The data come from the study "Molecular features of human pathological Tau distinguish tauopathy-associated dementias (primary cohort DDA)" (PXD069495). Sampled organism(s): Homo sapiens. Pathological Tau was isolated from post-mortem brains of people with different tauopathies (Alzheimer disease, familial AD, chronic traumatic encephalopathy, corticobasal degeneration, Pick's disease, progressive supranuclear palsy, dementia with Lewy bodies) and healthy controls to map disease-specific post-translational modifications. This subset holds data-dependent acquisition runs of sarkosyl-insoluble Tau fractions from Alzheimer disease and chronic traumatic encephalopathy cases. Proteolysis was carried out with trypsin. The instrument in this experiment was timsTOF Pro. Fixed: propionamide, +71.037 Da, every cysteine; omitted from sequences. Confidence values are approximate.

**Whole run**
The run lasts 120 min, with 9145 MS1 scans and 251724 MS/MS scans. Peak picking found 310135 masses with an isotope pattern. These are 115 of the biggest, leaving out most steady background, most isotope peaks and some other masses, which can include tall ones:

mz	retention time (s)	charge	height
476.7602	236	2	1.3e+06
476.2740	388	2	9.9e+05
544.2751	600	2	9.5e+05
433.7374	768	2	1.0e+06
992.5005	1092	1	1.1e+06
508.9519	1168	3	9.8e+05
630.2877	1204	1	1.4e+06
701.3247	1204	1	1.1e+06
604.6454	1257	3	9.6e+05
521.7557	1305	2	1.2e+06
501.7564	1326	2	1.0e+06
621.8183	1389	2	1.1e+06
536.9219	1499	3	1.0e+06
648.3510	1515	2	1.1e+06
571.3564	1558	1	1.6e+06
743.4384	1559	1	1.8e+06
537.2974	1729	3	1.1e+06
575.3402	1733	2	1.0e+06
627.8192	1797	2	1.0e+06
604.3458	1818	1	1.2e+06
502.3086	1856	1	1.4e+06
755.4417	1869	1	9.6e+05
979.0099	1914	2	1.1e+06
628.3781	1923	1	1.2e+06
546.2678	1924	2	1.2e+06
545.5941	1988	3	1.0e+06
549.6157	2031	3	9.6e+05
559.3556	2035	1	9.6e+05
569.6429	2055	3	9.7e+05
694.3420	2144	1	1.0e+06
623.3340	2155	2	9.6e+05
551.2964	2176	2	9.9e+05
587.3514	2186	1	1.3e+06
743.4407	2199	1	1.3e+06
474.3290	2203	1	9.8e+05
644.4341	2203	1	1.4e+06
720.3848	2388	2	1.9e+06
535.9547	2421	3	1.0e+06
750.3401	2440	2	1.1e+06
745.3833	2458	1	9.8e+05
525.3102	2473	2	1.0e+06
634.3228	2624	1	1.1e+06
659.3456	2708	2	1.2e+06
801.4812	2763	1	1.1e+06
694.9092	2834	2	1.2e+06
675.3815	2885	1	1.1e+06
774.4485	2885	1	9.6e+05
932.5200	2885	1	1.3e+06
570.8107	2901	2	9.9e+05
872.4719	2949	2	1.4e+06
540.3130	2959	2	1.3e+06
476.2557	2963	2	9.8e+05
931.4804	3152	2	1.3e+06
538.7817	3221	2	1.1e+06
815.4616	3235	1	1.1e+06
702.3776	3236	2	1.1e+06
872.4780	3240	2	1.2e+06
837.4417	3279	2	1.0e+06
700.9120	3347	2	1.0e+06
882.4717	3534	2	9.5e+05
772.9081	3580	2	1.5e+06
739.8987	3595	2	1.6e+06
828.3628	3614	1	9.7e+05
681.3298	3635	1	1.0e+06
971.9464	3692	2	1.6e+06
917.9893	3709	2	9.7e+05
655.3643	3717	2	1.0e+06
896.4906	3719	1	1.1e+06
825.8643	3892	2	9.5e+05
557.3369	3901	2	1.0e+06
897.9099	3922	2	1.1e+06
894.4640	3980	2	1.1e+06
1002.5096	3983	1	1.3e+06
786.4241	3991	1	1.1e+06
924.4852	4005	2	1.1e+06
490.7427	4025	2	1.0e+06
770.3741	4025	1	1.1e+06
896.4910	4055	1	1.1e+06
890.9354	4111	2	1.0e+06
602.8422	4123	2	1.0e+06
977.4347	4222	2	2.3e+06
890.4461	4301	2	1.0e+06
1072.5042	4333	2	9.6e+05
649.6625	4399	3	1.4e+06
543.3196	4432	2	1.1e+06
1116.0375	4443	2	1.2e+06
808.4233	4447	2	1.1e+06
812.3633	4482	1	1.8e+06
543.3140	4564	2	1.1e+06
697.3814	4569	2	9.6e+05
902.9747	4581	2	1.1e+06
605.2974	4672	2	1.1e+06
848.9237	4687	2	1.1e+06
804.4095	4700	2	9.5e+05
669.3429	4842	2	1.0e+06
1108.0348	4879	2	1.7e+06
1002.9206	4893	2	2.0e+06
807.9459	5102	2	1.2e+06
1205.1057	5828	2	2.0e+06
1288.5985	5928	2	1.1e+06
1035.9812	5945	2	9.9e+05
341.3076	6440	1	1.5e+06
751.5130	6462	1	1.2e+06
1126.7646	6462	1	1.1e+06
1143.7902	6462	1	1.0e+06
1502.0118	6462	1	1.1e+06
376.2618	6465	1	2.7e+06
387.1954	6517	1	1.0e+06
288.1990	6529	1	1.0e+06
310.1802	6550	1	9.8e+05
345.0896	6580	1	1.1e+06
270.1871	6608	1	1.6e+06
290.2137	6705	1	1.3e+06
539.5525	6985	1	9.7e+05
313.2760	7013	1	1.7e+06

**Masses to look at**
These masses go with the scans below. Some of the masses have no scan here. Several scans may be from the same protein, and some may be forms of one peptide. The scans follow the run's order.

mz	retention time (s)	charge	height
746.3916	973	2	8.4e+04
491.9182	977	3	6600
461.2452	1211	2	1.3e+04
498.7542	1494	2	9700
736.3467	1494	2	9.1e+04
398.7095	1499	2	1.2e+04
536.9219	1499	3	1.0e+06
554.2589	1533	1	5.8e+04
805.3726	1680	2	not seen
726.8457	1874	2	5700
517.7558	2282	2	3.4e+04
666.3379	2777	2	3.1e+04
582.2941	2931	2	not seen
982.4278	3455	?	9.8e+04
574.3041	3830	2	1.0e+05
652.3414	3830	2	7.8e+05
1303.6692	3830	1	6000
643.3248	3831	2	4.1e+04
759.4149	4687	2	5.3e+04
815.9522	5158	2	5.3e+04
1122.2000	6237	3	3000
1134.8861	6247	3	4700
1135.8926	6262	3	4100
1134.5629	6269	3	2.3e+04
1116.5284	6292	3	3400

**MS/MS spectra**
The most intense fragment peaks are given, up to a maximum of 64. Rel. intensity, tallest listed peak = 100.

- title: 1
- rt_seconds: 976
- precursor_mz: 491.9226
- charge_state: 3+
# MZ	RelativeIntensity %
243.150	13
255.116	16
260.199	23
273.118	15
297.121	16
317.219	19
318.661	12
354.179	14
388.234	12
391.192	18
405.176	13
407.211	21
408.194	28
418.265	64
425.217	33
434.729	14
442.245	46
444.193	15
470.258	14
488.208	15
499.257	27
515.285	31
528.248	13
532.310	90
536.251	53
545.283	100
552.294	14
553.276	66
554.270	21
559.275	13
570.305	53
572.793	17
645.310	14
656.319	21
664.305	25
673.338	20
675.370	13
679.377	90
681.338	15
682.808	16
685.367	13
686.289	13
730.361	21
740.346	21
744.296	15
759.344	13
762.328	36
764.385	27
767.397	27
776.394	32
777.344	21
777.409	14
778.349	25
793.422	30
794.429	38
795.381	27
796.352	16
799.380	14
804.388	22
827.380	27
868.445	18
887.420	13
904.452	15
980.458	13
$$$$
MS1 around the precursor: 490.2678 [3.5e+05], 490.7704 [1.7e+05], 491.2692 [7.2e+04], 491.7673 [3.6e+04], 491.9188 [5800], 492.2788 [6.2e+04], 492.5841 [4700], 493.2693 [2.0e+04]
Matched peaks: 260.199 [y2], 317.219 [y3], 418.265 [y4], 532.310 [y5], 679.377 [y6], 793.422 [y7], 297.121 [b3], 425.217 [b4], 553.276 [b5], 681.338 [b6], 795.381 [b7], 515.285 [y5-NH3], 776.394 [y7-NH3], 904.452 [y8-NH3], 673.338 [y12-NH3++], 407.211 [b4-H2O], 408.194 [b4-NH3], 536.251 [b5-NH3], 664.305 [b6-NH3], 778.349 [b7-NH3], 442.245 [internal ANKQ]
Leading candidate: [Glu->pyro-Glu]-EANKQQNFNTGIK
Estimated confidence: 70%
Protein: Spectrin alpha chain, non-erythrocytic 1 (SPTAN1, Q13813), if the peptide is right

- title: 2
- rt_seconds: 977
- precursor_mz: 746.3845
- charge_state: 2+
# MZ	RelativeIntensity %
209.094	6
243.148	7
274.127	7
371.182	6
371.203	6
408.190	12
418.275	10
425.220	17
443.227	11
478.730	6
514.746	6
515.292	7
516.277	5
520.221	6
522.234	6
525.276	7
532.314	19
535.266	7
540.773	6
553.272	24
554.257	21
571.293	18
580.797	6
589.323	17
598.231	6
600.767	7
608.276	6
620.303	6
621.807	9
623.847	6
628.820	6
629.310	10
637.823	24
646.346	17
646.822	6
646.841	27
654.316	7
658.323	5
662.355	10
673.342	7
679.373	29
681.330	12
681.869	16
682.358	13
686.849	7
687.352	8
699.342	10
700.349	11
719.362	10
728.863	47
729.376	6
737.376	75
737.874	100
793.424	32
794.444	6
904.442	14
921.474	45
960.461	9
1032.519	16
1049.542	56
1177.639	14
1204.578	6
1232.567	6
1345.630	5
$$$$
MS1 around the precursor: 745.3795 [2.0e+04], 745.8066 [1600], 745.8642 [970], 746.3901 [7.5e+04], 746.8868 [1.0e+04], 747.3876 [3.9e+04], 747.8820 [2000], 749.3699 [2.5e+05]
Matched peaks: 532.314 [y5], 679.373 [y6], 793.424 [y7], 921.474 [y8], 1049.542 [y9], 525.276 [y9++], 1177.639 [y10], 589.323 [y10++], 646.346 [y11++], 681.869 [y12++], 443.227 [b4], 571.293 [b5], 699.342 [b6], 960.461 [b8], 1232.567 [b11], 1345.630 [b12], 515.292 [y5-NH3], 662.355 [y6-NH3], 904.442 [y8-NH3], 1032.519 [y9-NH3], 516.277 [y9-H2O++], 580.797 [y10-NH3++], 637.823 [y11-NH3++], 673.342 [y12-NH3++], 425.220 [b4-H2O], 553.272 [b5-H2O], 554.257 [b5-NH3], 681.330 [b6-H2O], 608.276 [b11-NH3++], 1204.578 [a11], 737.376 [p-H2O++], 737.874 [p-NH3++], 243.148 [internal NK], 371.203 [internal NKQ]
Leading candidate: EANKQQNFNTGIK
Estimated confidence: 99%
Protein: Spectrin alpha chain, non-erythrocytic 1 (SPTAN1, Q13813)

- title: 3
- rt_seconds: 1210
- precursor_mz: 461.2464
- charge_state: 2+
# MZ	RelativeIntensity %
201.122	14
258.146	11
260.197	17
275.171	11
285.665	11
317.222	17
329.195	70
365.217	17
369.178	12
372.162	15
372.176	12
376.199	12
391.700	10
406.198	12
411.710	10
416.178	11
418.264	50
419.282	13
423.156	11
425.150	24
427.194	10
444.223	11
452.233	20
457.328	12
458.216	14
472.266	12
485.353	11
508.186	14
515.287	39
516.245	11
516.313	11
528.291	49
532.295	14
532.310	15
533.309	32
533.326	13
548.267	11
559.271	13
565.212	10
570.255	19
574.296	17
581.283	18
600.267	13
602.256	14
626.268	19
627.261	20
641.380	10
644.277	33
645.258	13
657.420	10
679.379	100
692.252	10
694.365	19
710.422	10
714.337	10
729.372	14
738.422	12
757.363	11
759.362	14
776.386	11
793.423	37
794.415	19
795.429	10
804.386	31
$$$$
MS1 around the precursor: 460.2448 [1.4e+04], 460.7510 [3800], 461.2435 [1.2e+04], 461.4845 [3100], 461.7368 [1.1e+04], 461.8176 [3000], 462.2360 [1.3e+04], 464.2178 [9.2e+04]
Relative to scan 2, this peptide measures about 570.28 Da lighter. The peaks in common include that scan's y5, y6 and y7.
Matched peaks: 260.197 [y2], 317.222 [y3], 418.264 [y4], 532.310 [y5], 679.379 [y6], 793.423 [y7], 201.122 [y4-NH3++], 515.287 [y5-NH3], 258.146 [y5-NH3++], 644.277 [b6-H2O], 645.258 [b6-NH3], 757.363 [b7-H2O]
Leading candidate: QNFNTGIK
Estimated confidence: 99%
Protein: Spectrin alpha chain, non-erythrocytic 1 (SPTAN1, Q13813)

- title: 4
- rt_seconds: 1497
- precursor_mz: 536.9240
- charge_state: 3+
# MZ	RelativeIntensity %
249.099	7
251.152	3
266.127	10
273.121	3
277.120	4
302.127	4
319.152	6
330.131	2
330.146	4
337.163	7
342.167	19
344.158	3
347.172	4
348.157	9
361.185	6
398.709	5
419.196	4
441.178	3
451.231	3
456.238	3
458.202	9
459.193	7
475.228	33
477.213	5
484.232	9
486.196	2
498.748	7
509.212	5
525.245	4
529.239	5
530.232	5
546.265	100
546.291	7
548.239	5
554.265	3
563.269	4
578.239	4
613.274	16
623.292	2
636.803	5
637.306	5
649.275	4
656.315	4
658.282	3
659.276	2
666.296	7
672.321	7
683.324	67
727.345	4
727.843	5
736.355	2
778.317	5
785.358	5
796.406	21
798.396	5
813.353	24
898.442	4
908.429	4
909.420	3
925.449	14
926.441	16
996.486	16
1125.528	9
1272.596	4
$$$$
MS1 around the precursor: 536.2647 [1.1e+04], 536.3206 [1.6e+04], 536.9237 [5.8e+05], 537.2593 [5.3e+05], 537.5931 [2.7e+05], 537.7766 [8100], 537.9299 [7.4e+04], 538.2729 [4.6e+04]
Matched peaks: 361.185 [y3], 475.228 [y4], 546.265 [y5], 683.324 [y6], 342.167 [y6++], 796.406 [y7], 398.709 [y7++], 925.449 [y8], 996.486 [y9], 498.748 [y9++], 1125.528 [y10], 563.269 [y10++], 1272.596 [y11], 636.803 [y11++], 672.321 [y12++], 736.355 [y13++], 266.127 [b2], 337.163 [b3], 484.232 [b4], 613.274 [b5], 813.353 [b7], 926.441 [b8], 273.121 [y2-NH3], 344.158 [y3-NH3], 458.202 [y4-NH3], 529.239 [y5-NH3], 554.265 [y10-H2O++], 727.345 [y13-H2O++], 727.843 [y13-NH3++], 249.099 [b2-NH3], 319.152 [b3-H2O], 666.296 [b6-H2O], 908.429 [b8-H2O], 909.420 [b8-NH3], 456.238 [a4], 785.358 [a7], 898.442 [a8], 251.152 [internal LH], 277.120 [internal FE], 330.131 [internal EAE], 330.146 [internal AFE-H2O], 347.172 [internal QAF], 348.157 [internal AFE], 419.196 [internal AFEA], 451.231 [internal AELH], 637.306 [y11++ iso1]
Leading candidate: HQAFEAELHANADR
Estimated confidence: 99%
Protein: Spectrin alpha chain, non-erythrocytic 1 (SPTAN1, Q13813)

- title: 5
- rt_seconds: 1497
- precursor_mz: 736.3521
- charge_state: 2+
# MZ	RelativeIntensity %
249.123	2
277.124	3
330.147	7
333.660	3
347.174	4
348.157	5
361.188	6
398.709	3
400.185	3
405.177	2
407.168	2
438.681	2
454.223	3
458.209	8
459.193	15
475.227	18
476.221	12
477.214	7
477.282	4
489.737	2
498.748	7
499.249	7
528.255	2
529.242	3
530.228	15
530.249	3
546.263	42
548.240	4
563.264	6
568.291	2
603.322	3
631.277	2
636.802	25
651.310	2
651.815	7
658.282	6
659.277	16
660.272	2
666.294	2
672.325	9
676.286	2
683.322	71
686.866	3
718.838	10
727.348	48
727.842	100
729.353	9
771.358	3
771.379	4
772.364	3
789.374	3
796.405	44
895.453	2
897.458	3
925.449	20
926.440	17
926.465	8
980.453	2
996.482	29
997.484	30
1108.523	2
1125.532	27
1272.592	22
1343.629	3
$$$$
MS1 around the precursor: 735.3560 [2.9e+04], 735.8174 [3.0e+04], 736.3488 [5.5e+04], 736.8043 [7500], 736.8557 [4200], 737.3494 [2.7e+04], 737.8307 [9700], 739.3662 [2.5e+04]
Relative to scan 4, this peptide measures about 137.06 Da lighter. Recurring here: that scan's y8, y9, y9++, y10, y10++, y11, y11++ and y12++. Moved by the same mass: that scan's b4 to 347.174 (b3 here), b5 to 476.221 (b4 here), b7 to 676.286 (b6 here), b8 to 789.374 (b7 here).
Matched peaks: 361.188 [y3], 475.227 [y4], 546.263 [y5], 683.322 [y6], 796.405 [y7], 398.709 [y7++], 925.449 [y8], 996.482 [y9], 498.748 [y9++], 1125.532 [y10], 563.264 [y10++], 1272.592 [y11], 636.802 [y11++], 1343.629 [y12], 672.325 [y12++], 347.174 [b3], 476.221 [b4], 676.286 [b6], 789.374 [b7], 926.440 [b8], 997.484 [b9], 499.249 [b9++], 528.255 [y5-H2O], 666.294 [y6-NH3], 454.223 [y8-H2O++], 489.737 [y9-H2O++], 1108.523 [y10-NH3], 330.147 [b3-NH3], 458.209 [b4-H2O], 459.193 [b4-NH3], 529.242 [b5-H2O], 530.228 [b5-NH3], 658.282 [b6-H2O], 659.277 [b6-NH3], 771.358 [b7-H2O], 772.364 [b7-NH3], 980.453 [b9-NH3], 727.348 [p-H2O++], 727.842 [p-NH3++], 348.157 [internal AFE]
Leading candidate: QAFEAELHANADR
Estimated confidence: 99%
Protein: Spectrin alpha chain, non-erythrocytic 1 (SPTAN1, Q13813)

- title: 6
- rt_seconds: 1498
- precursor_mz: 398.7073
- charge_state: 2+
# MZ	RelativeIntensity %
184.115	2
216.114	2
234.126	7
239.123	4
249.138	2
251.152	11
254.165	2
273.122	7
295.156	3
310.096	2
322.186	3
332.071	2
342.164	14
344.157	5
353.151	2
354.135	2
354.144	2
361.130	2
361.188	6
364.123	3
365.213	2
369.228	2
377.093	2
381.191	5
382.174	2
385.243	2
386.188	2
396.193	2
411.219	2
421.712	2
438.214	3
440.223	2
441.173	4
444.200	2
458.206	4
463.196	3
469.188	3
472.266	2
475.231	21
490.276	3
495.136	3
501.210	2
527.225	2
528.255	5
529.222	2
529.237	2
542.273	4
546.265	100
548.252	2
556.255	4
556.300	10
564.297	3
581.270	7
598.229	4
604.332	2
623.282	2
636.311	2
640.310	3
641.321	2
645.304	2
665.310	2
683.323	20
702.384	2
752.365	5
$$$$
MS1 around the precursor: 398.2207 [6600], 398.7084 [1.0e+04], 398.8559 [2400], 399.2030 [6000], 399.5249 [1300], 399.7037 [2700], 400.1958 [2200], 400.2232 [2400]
Relative to scan 5, the neutral mass is about 675.29 Da lighter. Shared peaks include that scan's y3, y4, y5 and y6. Moved by the same mass: scan 5's b8 to 251.152 (b2 here), b9 to 322.186 (b3 here).
Matched peaks: 361.188 [y3], 475.231 [y4], 546.265 [y5], 683.323 [y6], 342.164 [y6++], 251.152 [b2], 322.186 [b3], 273.122 [y2-NH3], 344.157 [y3-NH3], 458.206 [y4-NH3], 528.255 [y5-H2O], 529.237 [y5-NH3], 665.310 [y6-H2O]
Leading candidate: LHANADR
Estimated confidence: 95%
Protein: Spectrin alpha chain, non-erythrocytic 1 (SPTAN1, Q13813)

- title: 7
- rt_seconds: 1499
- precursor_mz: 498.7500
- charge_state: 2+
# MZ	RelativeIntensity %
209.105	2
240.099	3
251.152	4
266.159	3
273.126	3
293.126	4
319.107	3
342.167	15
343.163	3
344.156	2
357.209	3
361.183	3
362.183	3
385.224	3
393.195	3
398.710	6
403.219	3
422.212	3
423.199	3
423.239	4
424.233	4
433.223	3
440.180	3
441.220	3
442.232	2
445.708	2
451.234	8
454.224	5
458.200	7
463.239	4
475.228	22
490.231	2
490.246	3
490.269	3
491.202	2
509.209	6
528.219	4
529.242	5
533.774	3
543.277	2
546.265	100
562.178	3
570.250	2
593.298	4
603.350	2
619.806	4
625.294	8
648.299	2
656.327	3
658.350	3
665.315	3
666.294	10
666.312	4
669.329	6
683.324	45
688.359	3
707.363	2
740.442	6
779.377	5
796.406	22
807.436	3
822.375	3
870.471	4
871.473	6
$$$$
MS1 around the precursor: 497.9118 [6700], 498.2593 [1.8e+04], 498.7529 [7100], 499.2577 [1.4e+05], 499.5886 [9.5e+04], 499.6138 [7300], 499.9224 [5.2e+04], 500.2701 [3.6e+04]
Against scan 6, the neutral mass is about 200.09 Da heavier. Shared peaks include scan 6's y3, y4, y5, y6 and y6++. Moved by the same mass: scan 6's b2 to 451.234 (b4 here).
Matched peaks: 361.183 [y3], 475.228 [y4], 546.265 [y5], 683.324 [y6], 342.167 [y6++], 796.406 [y7], 398.710 [y7++], 451.234 [b4], 822.375 [b8], 344.156 [y3-NH3], 458.200 [y4-NH3], 529.242 [y5-NH3], 665.315 [y6-H2O], 666.294 [y6-NH3], 779.377 [y7-NH3], 454.224 [y8-H2O++], 433.223 [b4-H2O], 423.239 [a4], 490.231 [p-NH3++], 209.105 [internal HA], 251.152 [internal LH]
Leading candidate: AELHANADR
Estimated confidence: 99%
Protein: Spectrin alpha chain, non-erythrocytic 1 (SPTAN1, Q13813)

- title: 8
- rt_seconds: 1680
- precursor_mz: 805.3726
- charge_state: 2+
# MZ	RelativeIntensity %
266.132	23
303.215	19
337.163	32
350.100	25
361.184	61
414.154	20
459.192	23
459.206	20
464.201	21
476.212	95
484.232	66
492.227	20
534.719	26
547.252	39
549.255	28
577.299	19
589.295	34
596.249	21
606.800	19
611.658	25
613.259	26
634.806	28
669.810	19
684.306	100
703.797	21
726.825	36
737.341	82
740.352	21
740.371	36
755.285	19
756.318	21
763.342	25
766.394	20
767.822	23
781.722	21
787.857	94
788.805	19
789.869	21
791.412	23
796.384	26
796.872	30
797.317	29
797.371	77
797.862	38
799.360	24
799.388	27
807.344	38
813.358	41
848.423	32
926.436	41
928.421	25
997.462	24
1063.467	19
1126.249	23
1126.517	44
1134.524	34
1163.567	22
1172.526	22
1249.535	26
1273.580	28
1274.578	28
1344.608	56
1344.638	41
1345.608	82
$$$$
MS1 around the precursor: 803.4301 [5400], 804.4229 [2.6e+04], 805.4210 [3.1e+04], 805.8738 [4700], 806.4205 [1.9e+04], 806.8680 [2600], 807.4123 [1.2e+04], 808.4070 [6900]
Relative to scan 4, this peptide measures about 0.98 Da heavier. Shared peaks include that scan's b3, b4, b7, b8 and y3. Shifted by that mass: that scan's y4 to 476.212, y5 to 547.252, y9 to 997.462, y10 to 1126.517, y11 to 1273.580.
Matched peaks: 361.184 [y3], 476.212 [y4], 547.252 [y5], 997.462 [y9], 1126.517 [y10], 1273.580 [y11], 1344.608 [y12], 337.163 [b3], 484.232 [b4], 684.306 [b6], 813.358 [b7], 926.436 [b8], 1134.524 [b10], 1249.535 [b11], 459.192 [y4-NH3], 596.249 [b5-NH3], 796.872 [p-NH3++], 1274.578 [y11 iso1], 1345.608 [y12 iso1]
Leading candidate: HQAFEAELHAN[Deamidated]ADR
Estimated confidence: 98%
Protein: Spectrin alpha chain, non-erythrocytic 1 (SPTAN1, Q13813)

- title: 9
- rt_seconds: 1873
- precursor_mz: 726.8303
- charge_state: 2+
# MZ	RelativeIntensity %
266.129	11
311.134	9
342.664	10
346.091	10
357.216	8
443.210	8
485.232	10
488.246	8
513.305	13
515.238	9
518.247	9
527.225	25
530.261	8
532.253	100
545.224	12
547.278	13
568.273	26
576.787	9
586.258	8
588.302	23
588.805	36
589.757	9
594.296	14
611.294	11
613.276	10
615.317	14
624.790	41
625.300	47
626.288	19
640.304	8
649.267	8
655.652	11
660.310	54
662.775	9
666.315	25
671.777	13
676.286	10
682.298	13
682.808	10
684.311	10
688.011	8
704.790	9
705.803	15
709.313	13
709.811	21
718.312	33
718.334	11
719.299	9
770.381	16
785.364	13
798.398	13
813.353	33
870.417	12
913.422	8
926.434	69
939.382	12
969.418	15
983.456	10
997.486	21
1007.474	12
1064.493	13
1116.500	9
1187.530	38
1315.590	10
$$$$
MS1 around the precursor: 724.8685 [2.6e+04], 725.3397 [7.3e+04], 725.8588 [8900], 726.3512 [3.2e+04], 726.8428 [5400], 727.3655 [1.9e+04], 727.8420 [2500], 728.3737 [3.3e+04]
Relative to scan 4, this peptide measures about 156.10 Da lighter. The peaks in common include scan 4's b2, b5, b7 and b8. Shifted by that mass: that scan's y6 to 527.225 (y5 here), y7 to 640.304 (y6 here), y10 to 969.418 (y9 here), y11 to 1116.500 (y10 here).
Matched peaks: 527.225 [y5], 640.304 [y6], 969.418 [y9], 1116.500 [y10], 1187.530 [y11], 1315.590 [y12], 266.129 [b2], 613.276 [b5], 684.311 [b6], 342.664 [b6++], 813.353 [b7], 926.434 [b8], 532.253 [b9++], 624.790 [b11++], 660.310 [b12++], 718.312 [p-NH3++]
Leading candidate: HQAFEAELHANAD
Estimated confidence: 99%
Protein: Spectrin alpha chain, non-erythrocytic 1 (SPTAN1, Q13813)

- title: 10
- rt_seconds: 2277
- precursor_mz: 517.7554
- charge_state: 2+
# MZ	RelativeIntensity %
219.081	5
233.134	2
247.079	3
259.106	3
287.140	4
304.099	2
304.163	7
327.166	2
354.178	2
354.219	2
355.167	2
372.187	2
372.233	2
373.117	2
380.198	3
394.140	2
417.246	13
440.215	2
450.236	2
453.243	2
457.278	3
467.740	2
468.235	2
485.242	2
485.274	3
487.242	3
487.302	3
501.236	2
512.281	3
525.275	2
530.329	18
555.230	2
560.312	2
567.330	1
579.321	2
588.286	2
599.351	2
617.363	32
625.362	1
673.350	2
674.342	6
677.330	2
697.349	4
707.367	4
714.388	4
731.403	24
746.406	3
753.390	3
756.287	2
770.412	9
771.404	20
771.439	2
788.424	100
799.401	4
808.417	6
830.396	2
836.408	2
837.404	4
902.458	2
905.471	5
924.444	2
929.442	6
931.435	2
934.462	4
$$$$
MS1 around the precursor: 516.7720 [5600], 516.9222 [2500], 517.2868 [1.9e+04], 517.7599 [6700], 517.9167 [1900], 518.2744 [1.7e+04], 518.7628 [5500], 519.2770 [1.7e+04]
Matched peaks: 304.163 [y2], 417.246 [y3], 530.329 [y4], 617.363 [y5], 731.403 [y6], 788.424 [y7], 247.079 [b2], 304.099 [b3], 287.140 [y2-NH3], 599.351 [y5-H2O], 714.388 [y6-NH3], 770.412 [y7-H2O], 771.404 [y7-NH3], 902.458 [y8-NH3], 219.081 [a2], 259.106 [internal GNS], 372.187 [internal GNSL]
Leading candidate: DMGNSLIER
Estimated confidence: 99%
Protein: Spectrin alpha chain, non-erythrocytic 1 (SPTAN1, Q13813)

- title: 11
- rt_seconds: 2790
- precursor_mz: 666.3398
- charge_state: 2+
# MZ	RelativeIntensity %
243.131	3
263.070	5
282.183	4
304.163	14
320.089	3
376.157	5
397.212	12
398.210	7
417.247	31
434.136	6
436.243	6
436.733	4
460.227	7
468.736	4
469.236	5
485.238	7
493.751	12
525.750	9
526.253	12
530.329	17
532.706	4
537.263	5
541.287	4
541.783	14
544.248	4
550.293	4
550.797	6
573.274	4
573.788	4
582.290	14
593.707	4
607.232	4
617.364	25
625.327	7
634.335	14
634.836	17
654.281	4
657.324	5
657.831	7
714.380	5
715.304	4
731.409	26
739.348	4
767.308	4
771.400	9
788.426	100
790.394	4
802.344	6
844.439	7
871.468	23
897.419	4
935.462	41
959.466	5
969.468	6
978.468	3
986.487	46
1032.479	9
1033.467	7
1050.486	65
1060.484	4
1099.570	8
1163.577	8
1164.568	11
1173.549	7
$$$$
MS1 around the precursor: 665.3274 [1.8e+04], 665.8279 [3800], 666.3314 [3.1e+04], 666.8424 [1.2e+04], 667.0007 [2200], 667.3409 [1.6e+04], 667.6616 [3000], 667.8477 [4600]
Relative to scan 10, this peptide measures about 297.17 Da heavier. Shared peaks include that scan's y2, y3, y4, y5, y6 and y7. Shifted by that mass: that scan's b2 to 544.248 (b5 here).
Matched peaks: 304.163 [y2], 417.247 [y3], 530.329 [y4], 617.364 [y5], 731.409 [y6], 788.426 [y7], 544.248 [b5], 715.304 [b7], 802.344 [b8], 714.380 [y6-NH3], 771.400 [y7-NH3], 897.419 [b9-H2O], 657.324 [p-H2O++], 657.831 [p-NH3++]
Leading candidate: [Formyl]-GVIDMGNSLIER
Estimated confidence: 75%
Protein: Spectrin alpha chain, non-erythrocytic 1 (SPTAN1, Q13813), if the peptide is right

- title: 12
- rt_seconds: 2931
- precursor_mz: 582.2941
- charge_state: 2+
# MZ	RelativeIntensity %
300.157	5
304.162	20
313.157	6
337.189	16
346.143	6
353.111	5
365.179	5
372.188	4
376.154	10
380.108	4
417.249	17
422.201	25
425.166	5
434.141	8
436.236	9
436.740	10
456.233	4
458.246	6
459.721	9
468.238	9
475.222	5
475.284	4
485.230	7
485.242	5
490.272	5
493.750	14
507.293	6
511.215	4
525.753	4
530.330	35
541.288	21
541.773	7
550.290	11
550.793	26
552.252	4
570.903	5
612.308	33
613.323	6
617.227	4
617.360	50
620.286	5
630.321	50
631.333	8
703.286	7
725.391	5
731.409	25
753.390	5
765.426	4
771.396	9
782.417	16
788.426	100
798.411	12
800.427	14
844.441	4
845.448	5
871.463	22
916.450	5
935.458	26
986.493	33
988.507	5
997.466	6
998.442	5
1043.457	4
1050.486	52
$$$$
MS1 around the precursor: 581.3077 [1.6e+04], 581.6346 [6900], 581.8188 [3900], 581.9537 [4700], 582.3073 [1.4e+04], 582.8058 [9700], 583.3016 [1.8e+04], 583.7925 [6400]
Against scan 10, this peptide measures about 129.08 Da heavier. Shared peaks include scan 10's y2, y3, y4, y5, y6 and y7. Moved by the same mass: scan 10's b2 to 376.154 (b3 here).
Matched peaks: 304.162 [y2], 417.249 [y3], 530.330 [y4], 617.360 [y5], 731.409 [y6], 788.426 [y7], 935.458 [y8], 468.238 [y8++], 1050.486 [y9], 525.753 [y9++], 376.154 [b3], 771.396 [y7-NH3], 871.463 [y8-CH4SO], 436.236 [y8-CH4SO++], 459.721 [y8-NH3++], 986.493 [y9-CH4SO], 493.750 [y9-CH4SO++], 617.227 [b6-NH3], 550.290 [p-CH4SO++], 372.188 [internal GNSL]
Leading candidate: IDM[Oxidation]GNSLIER
Estimated confidence: 99%
Protein: Spectrin alpha chain, non-erythrocytic 1 (SPTAN1, Q13813)

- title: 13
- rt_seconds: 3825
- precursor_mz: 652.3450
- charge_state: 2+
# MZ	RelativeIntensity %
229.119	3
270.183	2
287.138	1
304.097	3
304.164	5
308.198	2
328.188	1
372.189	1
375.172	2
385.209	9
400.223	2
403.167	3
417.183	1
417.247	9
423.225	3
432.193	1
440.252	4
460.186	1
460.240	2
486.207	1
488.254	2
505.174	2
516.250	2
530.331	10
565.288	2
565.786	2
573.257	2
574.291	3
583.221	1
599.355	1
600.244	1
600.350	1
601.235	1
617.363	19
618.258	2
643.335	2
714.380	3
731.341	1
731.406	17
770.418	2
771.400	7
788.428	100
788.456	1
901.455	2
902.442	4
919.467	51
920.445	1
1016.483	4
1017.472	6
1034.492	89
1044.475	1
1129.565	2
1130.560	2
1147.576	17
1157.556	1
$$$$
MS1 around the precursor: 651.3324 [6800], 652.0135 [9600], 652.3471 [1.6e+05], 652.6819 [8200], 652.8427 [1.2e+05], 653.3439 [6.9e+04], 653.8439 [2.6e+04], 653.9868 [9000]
Relative to scan 10, the neutral mass is about 269.18 Da heavier. Recurring here: that scan's y2, y3, y4, y5, y6 and y7. Moved by the same mass: scan 10's b2 to 516.250 (b5 here).
Matched peaks: 304.164 [y2], 417.247 [y3], 530.331 [y4], 617.363 [y5], 731.406 [y6], 788.428 [y7], 919.467 [y8], 460.240 [y8++], 1034.492 [y9], 1147.576 [y10], 574.291 [y10++], 270.183 [b3], 385.209 [b4], 516.250 [b5], 1129.565 [b11], 287.138 [y2-NH3], 400.223 [y3-NH3], 599.355 [y5-H2O], 714.380 [y6-NH3], 770.418 [y7-H2O], 771.400 [y7-NH3], 901.455 [y8-H2O], 902.442 [y8-NH3], 1016.483 [y9-H2O], 1017.472 [y9-NH3], 1130.560 [y10-NH3], 565.288 [y10-H2O++], 565.786 [y10-NH3++], 488.254 [a5], 643.335 [p-H2O++], 229.119 [internal ID], 304.097 [internal DMG], 328.188 [internal VID], 372.189 [internal GNSL], 417.183 [internal IDMG]
Leading candidate: GVIDMGNSLIER
Estimated confidence: 99%
Protein: Spectrin alpha chain, non-erythrocytic 1 (SPTAN1, Q13813)

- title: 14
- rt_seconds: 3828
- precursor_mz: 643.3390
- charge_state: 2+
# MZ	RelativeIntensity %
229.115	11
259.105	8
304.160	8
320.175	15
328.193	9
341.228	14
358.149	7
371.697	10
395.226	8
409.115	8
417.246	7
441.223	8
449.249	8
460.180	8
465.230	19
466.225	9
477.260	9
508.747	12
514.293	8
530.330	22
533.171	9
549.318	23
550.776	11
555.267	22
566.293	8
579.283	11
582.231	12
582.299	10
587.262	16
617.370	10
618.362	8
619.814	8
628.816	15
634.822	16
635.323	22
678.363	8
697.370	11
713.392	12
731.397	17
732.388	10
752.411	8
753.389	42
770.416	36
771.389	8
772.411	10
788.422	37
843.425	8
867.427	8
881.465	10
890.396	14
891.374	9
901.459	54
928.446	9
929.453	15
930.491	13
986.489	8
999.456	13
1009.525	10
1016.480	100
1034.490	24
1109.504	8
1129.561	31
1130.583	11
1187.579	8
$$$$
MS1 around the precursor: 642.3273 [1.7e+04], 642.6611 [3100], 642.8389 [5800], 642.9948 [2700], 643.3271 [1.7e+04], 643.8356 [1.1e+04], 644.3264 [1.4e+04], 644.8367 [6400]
Against scan 13, the neutral mass is about 18.01 Da lighter. Shared peaks include scan 13's y2, y3 and y4. Shifted by that mass: that scan's y6 to 713.392, y7 to 770.416, y8 to 901.459, y9 to 1016.480, y10 to 1129.561.
Matched peaks: 304.160 [y2], 417.246 [y3], 530.330 [y4], 713.392 [y6], 770.416 [y7], 901.459 [y8], 1016.480 [y9], 508.747 [y9++], 1129.561 [y10], 752.411 [y7-H2O], 753.389 [y7-NH3], 999.456 [y9-NH3], 555.267 [b6-H2O], 634.822 [p-NH3++], 635.323 [p-NH3++ iso1]
Leading candidate: GVIDMGNS[Dehydrated]LIER
Estimated confidence: 80%
Protein: Spectrin alpha chain, non-erythrocytic 1 (SPTAN1, Q13813), if the peptide is right

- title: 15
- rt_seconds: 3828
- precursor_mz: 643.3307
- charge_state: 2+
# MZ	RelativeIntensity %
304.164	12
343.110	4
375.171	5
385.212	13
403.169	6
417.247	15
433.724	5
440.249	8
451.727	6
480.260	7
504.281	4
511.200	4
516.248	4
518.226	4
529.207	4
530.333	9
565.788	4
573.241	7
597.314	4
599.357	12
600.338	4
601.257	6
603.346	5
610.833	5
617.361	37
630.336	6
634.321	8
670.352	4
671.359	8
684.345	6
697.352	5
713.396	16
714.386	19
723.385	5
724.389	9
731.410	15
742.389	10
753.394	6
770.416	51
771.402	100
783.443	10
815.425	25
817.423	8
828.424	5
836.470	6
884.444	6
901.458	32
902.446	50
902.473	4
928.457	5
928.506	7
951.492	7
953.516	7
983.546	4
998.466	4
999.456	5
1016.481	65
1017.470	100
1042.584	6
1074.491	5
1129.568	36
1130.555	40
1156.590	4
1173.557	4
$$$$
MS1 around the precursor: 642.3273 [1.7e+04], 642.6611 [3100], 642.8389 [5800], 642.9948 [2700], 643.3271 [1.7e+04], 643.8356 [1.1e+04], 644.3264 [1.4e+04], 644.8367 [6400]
Matched peaks: nothing assigned
Leading candidate: unidentified

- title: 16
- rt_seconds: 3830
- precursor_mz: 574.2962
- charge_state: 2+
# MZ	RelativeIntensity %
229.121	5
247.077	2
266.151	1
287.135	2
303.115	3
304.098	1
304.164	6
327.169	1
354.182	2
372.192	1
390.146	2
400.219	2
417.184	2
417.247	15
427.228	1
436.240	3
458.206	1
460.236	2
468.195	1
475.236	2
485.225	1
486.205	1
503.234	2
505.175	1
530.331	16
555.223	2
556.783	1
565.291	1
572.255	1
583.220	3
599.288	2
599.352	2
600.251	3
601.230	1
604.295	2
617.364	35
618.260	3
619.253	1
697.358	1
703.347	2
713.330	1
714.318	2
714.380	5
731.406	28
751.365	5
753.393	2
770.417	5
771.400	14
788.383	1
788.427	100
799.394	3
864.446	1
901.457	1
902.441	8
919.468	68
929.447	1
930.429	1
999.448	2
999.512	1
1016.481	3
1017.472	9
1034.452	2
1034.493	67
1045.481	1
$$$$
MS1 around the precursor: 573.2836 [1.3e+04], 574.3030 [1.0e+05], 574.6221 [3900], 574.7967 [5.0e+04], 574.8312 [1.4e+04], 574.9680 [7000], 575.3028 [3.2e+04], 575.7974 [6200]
Against scan 12, this peptide measures about 16.00 Da lighter. The peaks in common include scan 12's y2, y3, y4, y5, y6 and y7. Shifted by that mass, divided by the ion's charge: that scan's y8 to 919.468, y8++ to 460.236, y9 to 1034.493.
Matched peaks: 304.164 [y2], 417.247 [y3], 530.331 [y4], 617.364 [y5], 731.406 [y6], 788.427 [y7], 919.468 [y8], 460.236 [y8++], 1034.493 [y9], 229.121 [b2], 417.184 [b4], 618.260 [b6], 287.135 [y2-NH3], 400.219 [y3-NH3], 599.352 [y5-H2O], 714.380 [y6-NH3], 770.417 [y7-H2O], 771.400 [y7-NH3], 901.457 [y8-H2O], 902.441 [y8-NH3], 1016.481 [y9-H2O], 1017.472 [y9-NH3], 600.251 [b6-H2O], 601.230 [b6-NH3], 713.330 [b7-H2O], 714.318 [b7-NH3], 565.291 [p-H2O++], 247.077 [internal DM], 303.115 [internal MGN], 304.098 [internal DMG], 390.146 [internal MGNS]
Leading candidate: IDMGNSLIER
Estimated confidence: 99%
Protein: Spectrin alpha chain, non-erythrocytic 1 (SPTAN1, Q13813)

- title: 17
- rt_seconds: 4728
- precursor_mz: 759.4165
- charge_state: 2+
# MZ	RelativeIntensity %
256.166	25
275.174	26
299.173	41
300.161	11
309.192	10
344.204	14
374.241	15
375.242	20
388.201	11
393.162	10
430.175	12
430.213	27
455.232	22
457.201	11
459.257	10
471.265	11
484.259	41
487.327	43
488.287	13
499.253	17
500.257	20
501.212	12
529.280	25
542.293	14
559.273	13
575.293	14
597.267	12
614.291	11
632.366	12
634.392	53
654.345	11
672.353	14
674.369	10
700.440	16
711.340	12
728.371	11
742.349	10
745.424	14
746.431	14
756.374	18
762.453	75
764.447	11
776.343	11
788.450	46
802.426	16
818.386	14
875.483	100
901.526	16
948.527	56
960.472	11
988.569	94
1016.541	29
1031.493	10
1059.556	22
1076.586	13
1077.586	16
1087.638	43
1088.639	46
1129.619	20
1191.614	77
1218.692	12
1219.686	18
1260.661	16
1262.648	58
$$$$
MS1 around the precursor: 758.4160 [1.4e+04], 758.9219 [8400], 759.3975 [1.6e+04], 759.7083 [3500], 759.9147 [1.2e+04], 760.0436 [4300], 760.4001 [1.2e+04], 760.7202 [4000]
Matched peaks: 275.174 [y2], 374.241 [y3], 487.327 [y4], 634.392 [y5], 762.453 [y6], 948.527 [y7], 1076.586 [y8], 1191.614 [y9], 1262.648 [y10], 256.166 [b3], 756.374 [b7], 1031.493 [b9], 745.424 [y6-NH3], 1059.556 [y8-NH3], 309.192 [b4-H2O], 728.371 [a7], 430.175 [internal DQW], 488.287 [internal QFLV], 501.212 [internal ADQW], 1077.586 [y8 iso1]
Leading candidate: AALADQWQFLVQK
Estimated confidence: 99%
Protein: Spectrin alpha chain, non-erythrocytic 1 (SPTAN1, Q13813)

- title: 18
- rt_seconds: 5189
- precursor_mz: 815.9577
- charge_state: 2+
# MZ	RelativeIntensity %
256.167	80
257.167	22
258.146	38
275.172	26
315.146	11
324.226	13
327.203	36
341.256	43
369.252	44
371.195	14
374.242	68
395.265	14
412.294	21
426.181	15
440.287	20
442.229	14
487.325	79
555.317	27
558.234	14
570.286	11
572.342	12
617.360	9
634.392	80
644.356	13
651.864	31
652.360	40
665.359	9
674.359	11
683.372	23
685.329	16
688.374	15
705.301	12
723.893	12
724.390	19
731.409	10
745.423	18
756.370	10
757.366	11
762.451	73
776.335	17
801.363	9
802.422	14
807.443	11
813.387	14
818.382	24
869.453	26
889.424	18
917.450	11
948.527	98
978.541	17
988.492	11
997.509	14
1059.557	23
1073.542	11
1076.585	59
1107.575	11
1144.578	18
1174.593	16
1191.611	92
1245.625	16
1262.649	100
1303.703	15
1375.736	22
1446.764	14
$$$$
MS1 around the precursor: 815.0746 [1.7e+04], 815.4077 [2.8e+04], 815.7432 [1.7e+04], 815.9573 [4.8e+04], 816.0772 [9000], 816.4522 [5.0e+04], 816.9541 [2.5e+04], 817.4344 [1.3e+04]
Relative to scan 17, this peptide measures about 113.08 Da heavier. Recurring here: scan 17's y3, y4, y5, y6, y7, y8, y9 and y10. Moved by the same mass: scan 17's b3 to 369.252 (b4 here), b7 to 869.453 (b8 here), b9 to 1144.578 (b10 here).
Matched peaks: 275.172 [y2], 374.242 [y3], 487.325 [y4], 634.392 [y5], 762.451 [y6], 948.527 [y7], 1076.585 [y8], 1191.611 [y9], 1262.649 [y10], 1375.736 [y11], 688.374 [y11++], 1446.764 [y12], 723.893 [y12++], 256.167 [b3], 369.252 [b4], 440.287 [b5], 555.317 [b6], 683.372 [b7], 869.453 [b8], 997.509 [b9], 1144.578 [b10], 258.146 [y2-NH3], 617.360 [y5-NH3], 745.423 [y6-NH3], 1059.557 [y8-NH3], 1174.593 [y9-NH3], 1245.625 [y10-NH3], 665.359 [b7-H2O], 341.256 [a4], 412.294 [a5], 807.443 [p-NH3++], 315.146 [internal QW], 327.203 [internal AALA], 371.195 [internal ALAD], 558.234 [internal DQWQ], 724.390 [y12++ iso1]
Leading candidate: LAALADQWQFLVQK
Estimated confidence: 99%
Protein: Spectrin alpha chain, non-erythrocytic 1 (SPTAN1, Q13813)

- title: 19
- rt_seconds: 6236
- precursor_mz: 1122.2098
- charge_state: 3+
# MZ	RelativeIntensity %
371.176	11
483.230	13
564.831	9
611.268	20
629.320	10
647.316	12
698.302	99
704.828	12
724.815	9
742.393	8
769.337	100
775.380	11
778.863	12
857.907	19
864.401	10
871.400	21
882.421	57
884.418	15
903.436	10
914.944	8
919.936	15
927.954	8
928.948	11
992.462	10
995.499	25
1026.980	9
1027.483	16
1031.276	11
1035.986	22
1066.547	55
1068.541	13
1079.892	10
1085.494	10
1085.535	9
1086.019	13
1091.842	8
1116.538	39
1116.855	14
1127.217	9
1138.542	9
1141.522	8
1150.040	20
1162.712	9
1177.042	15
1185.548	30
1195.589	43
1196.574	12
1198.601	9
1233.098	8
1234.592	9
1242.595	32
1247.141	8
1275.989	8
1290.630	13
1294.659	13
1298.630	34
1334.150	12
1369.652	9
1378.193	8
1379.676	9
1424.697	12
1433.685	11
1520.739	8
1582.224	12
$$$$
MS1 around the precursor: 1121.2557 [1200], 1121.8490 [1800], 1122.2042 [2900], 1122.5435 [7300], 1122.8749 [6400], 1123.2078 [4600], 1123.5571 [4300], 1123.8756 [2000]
Matched peaks: 611.268 [y5], 698.302 [y6], 769.337 [y7], 882.421 [y8], 995.499 [y9], 1066.547 [y10], 1195.589 [y11], 1294.659 [y12], 903.436 [b8], 647.316 [b11++], 704.828 [b12++], 871.400 [b14++], 927.954 [b15++], 1035.986 [b17++], 1085.535 [b18++], 1150.040 [b19++], 1185.548 [b20++], 1298.630 [b22++], 1334.150 [b23++], 864.401 [y8-H2O], 1026.980 [b17-H2O++], 1027.483 [b17-NH3++], 1141.522 [b19-NH3++], 1177.042 [b20-NH3++], 1233.098 [b21-H2O++], 1433.685 [b25-NH3++], 1116.538 [p-NH3+++]
Leading candidate: QQNFNTGIKDFDFWLSEVEALLASEDYGK
Estimated confidence: 90%
Protein: Spectrin alpha chain, non-erythrocytic 1 (SPTAN1, Q13813)

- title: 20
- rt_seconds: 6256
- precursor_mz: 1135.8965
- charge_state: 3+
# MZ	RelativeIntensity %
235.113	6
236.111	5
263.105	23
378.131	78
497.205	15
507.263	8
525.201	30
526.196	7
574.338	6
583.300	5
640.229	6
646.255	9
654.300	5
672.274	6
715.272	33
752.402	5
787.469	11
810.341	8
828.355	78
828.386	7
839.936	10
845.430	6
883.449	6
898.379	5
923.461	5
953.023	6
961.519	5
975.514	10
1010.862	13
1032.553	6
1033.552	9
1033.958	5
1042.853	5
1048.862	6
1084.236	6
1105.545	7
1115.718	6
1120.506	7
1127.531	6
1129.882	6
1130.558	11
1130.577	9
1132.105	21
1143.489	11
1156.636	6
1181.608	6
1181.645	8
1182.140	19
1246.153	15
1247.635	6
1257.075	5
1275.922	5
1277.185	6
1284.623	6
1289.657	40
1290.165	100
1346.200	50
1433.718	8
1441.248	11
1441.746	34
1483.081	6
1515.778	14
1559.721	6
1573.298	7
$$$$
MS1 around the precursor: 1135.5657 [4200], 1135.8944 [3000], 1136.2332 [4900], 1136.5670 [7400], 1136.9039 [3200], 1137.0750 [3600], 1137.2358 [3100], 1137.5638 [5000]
Matched peaks: 787.469 [y7], 839.936 [y15++], 883.449 [y16++], 975.514 [y18++], 1132.105 [y21++], 1181.645 [y22++], 1246.153 [y23++], 1289.657 [y24++], 1346.200 [y25++], 1441.248 [y26++], 263.105 [b2], 378.131 [b3], 525.201 [b4], 715.272 [b5], 828.355 [b6], 1143.489 [b9], 810.341 [b6-H2O], 497.205 [a4], 1129.882 [p-H2O+++], 1182.140 [y22++ iso1], 1290.165 [y24++ iso1], 1441.746 [y26++ iso1]
Leading candidate: DFDFW[Trp->Kynurenin]LSEVEALLASEDYGKDLASVNNLLK
Estimated confidence: 40%
Protein: Spectrin alpha chain, non-erythrocytic 1 (SPTAN1, Q13813), if the peptide is right

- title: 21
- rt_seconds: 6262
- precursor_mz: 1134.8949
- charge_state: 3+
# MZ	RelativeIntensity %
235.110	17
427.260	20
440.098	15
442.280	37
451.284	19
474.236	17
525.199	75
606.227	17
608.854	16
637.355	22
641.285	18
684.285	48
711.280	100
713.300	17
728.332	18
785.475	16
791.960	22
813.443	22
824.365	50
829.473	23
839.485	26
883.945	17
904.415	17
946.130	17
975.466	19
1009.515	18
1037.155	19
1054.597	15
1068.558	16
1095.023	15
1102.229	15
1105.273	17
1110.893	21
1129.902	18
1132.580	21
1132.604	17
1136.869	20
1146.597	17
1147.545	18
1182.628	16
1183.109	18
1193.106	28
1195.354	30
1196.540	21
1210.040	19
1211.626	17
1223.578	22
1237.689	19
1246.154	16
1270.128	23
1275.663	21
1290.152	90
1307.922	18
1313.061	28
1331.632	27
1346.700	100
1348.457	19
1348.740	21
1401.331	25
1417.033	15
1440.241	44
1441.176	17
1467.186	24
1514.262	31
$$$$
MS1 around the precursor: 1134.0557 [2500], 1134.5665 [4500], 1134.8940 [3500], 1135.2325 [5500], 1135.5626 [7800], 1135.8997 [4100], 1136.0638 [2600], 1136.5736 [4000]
Matched peaks: nothing assigned
Leading candidate: no peptide assigned

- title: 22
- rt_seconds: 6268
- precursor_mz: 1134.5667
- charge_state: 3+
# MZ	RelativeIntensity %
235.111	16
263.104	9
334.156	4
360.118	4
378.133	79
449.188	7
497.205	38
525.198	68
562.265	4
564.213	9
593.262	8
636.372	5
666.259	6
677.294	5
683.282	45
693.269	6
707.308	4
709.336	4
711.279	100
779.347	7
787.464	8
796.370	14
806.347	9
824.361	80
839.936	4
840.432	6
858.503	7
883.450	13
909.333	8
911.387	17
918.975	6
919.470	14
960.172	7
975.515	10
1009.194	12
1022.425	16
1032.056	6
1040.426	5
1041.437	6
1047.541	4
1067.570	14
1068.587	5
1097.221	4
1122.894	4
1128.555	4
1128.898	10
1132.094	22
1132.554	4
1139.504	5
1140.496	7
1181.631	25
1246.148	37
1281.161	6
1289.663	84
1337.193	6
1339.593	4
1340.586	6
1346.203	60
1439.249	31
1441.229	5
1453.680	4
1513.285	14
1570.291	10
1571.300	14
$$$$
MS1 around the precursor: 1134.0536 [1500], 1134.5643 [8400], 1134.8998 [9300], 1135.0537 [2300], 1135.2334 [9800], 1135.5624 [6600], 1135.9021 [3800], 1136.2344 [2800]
Matched peaks: 787.464 [y7], 858.503 [y8], 636.372 [y12++], 839.936 [y15++], 883.450 [y16++], 918.975 [y17++], 975.515 [y18++], 1032.056 [y19++], 1067.570 [y20++], 1132.094 [y21++], 1181.631 [y22++], 1246.148 [y23++], 1289.663 [y24++], 1346.203 [y25++], 1439.249 [y26++], 1570.291 [y28++], 263.104 [b2], 378.133 [b3], 525.198 [b4], 711.279 [b5], 824.361 [b6], 911.387 [b7], 1040.426 [b8], 1139.504 [b9], 1339.593 [b11], 1281.161 [y24-NH3++], 1337.193 [y25-H2O++], 360.118 [b3-H2O], 693.269 [b5-H2O], 806.347 [b6-H2O], 1022.425 [b8-H2O], 235.111 [a2], 497.205 [a4], 683.282 [a5], 796.370 [a6], 1128.555 [p-H2O+++], 1128.898 [p-NH3+++], 334.156 [internal FW], 562.265 [internal DFWL], 840.432 [y15++ iso1], 1041.437 [b8 iso1], 1340.586 [b11 iso1]
Leading candidate: DFDFWLSEVEALLASEDYGKDLASVNNLLK
Estimated confidence: 99%
Protein: Spectrin alpha chain, non-erythrocytic 1 (SPTAN1, Q13813)

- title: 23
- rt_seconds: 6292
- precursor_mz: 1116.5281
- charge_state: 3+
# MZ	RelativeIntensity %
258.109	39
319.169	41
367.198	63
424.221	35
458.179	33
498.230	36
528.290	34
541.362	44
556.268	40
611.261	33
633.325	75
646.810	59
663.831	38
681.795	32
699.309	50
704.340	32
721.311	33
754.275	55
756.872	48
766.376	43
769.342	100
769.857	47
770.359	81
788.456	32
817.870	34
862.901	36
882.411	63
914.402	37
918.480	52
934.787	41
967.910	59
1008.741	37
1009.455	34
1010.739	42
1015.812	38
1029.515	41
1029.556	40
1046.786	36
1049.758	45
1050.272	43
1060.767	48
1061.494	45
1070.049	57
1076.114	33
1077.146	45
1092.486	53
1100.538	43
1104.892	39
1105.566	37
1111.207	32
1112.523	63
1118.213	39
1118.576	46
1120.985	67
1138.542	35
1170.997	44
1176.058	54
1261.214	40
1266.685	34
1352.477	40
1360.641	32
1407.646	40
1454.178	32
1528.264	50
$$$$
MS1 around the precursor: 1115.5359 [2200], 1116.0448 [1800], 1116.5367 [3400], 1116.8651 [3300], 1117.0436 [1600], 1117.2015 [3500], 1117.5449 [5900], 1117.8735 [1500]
Compared with scan 19, the neutral mass is about 17.05 Da lighter. Recurring here: scan 19's y5, y7 and y8.
Matched peaks: 367.198 [y3], 611.261 [y5], 769.342 [y7], 882.411 [y8], 769.857 [b13++], 862.901 [b14++], 1112.523 [b10-NH3], 556.268 [b10-H2O++], 1360.641 [b24-NH3++], 770.359 [b13++ iso1]
Leading candidate: [Gln->pyro-Glu]-QQNFNTGIKDFDFWLSEVEALLASEDYGK
Estimated confidence: 60%
Protein: Spectrin alpha chain, non-erythrocytic 1 (SPTAN1, Q13813), if the peptide is right

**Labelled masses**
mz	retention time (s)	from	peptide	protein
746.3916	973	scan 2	EANKQQNFNTGIK	SPTAN1
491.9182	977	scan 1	[Glu->pyro-Glu]-EANKQQNFNTGIK (uncertain)	SPTAN1, if the peptide is right
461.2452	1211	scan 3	QNFNTGIK	SPTAN1
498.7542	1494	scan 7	AELHANADR	SPTAN1
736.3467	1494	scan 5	QAFEAELHANADR	SPTAN1
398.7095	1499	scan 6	LHANADR	SPTAN1
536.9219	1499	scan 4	HQAFEAELHANADR	SPTAN1
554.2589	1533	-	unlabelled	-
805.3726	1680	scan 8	HQAFEAELHAN[Deamidated]ADR	SPTAN1
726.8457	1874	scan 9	HQAFEAELHANAD	SPTAN1
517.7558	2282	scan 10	DMGNSLIER	SPTAN1
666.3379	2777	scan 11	[Formyl]-GVIDMGNSLIER (uncertain)	SPTAN1, if the peptide is right
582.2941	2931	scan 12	IDM[Oxidation]GNSLIER	SPTAN1
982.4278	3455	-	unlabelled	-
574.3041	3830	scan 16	IDMGNSLIER	SPTAN1
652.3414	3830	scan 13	GVIDMGNSLIER	SPTAN1
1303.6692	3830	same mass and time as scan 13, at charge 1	GVIDMGNSLIER	SPTAN1
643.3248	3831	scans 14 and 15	GVIDMGNS[Dehydrated]LIER (uncertain)	SPTAN1, if the peptide is right
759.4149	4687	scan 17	AALADQWQFLVQK	SPTAN1
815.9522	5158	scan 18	LAALADQWQFLVQK	SPTAN1
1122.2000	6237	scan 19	QQNFNTGIKDFDFWLSEVEALLASEDYGK	SPTAN1
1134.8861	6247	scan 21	unlabelled	-
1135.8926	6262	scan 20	DFDFW[Trp->Kynurenin]LSEVEALLASEDYGKDLASVNNLLK (only a guess)	SPTAN1, if the peptide is right
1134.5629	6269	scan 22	DFDFWLSEVEALLASEDYGKDLASVNNLLK	SPTAN1
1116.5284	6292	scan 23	[Gln->pyro-Glu]-QQNFNTGIKDFDFWLSEVEALLASEDYGK (uncertain)	SPTAN1, if the peptide is right

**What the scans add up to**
- Scans 2, 3, 4, 5, 6, 7, 8, 9, 10, 12, 13, 16, 17, 18, 19 and 22: 14 peptides of Spectrin alpha chain, non-erythrocytic 1 (SPTAN1, Q13813). These scans cover residues 1592-1605, 1608-1619, 1633-1646 and 1656-1698 of its 2472 residues. Scans 1, 11, 14, 20 and 23 may belong here too.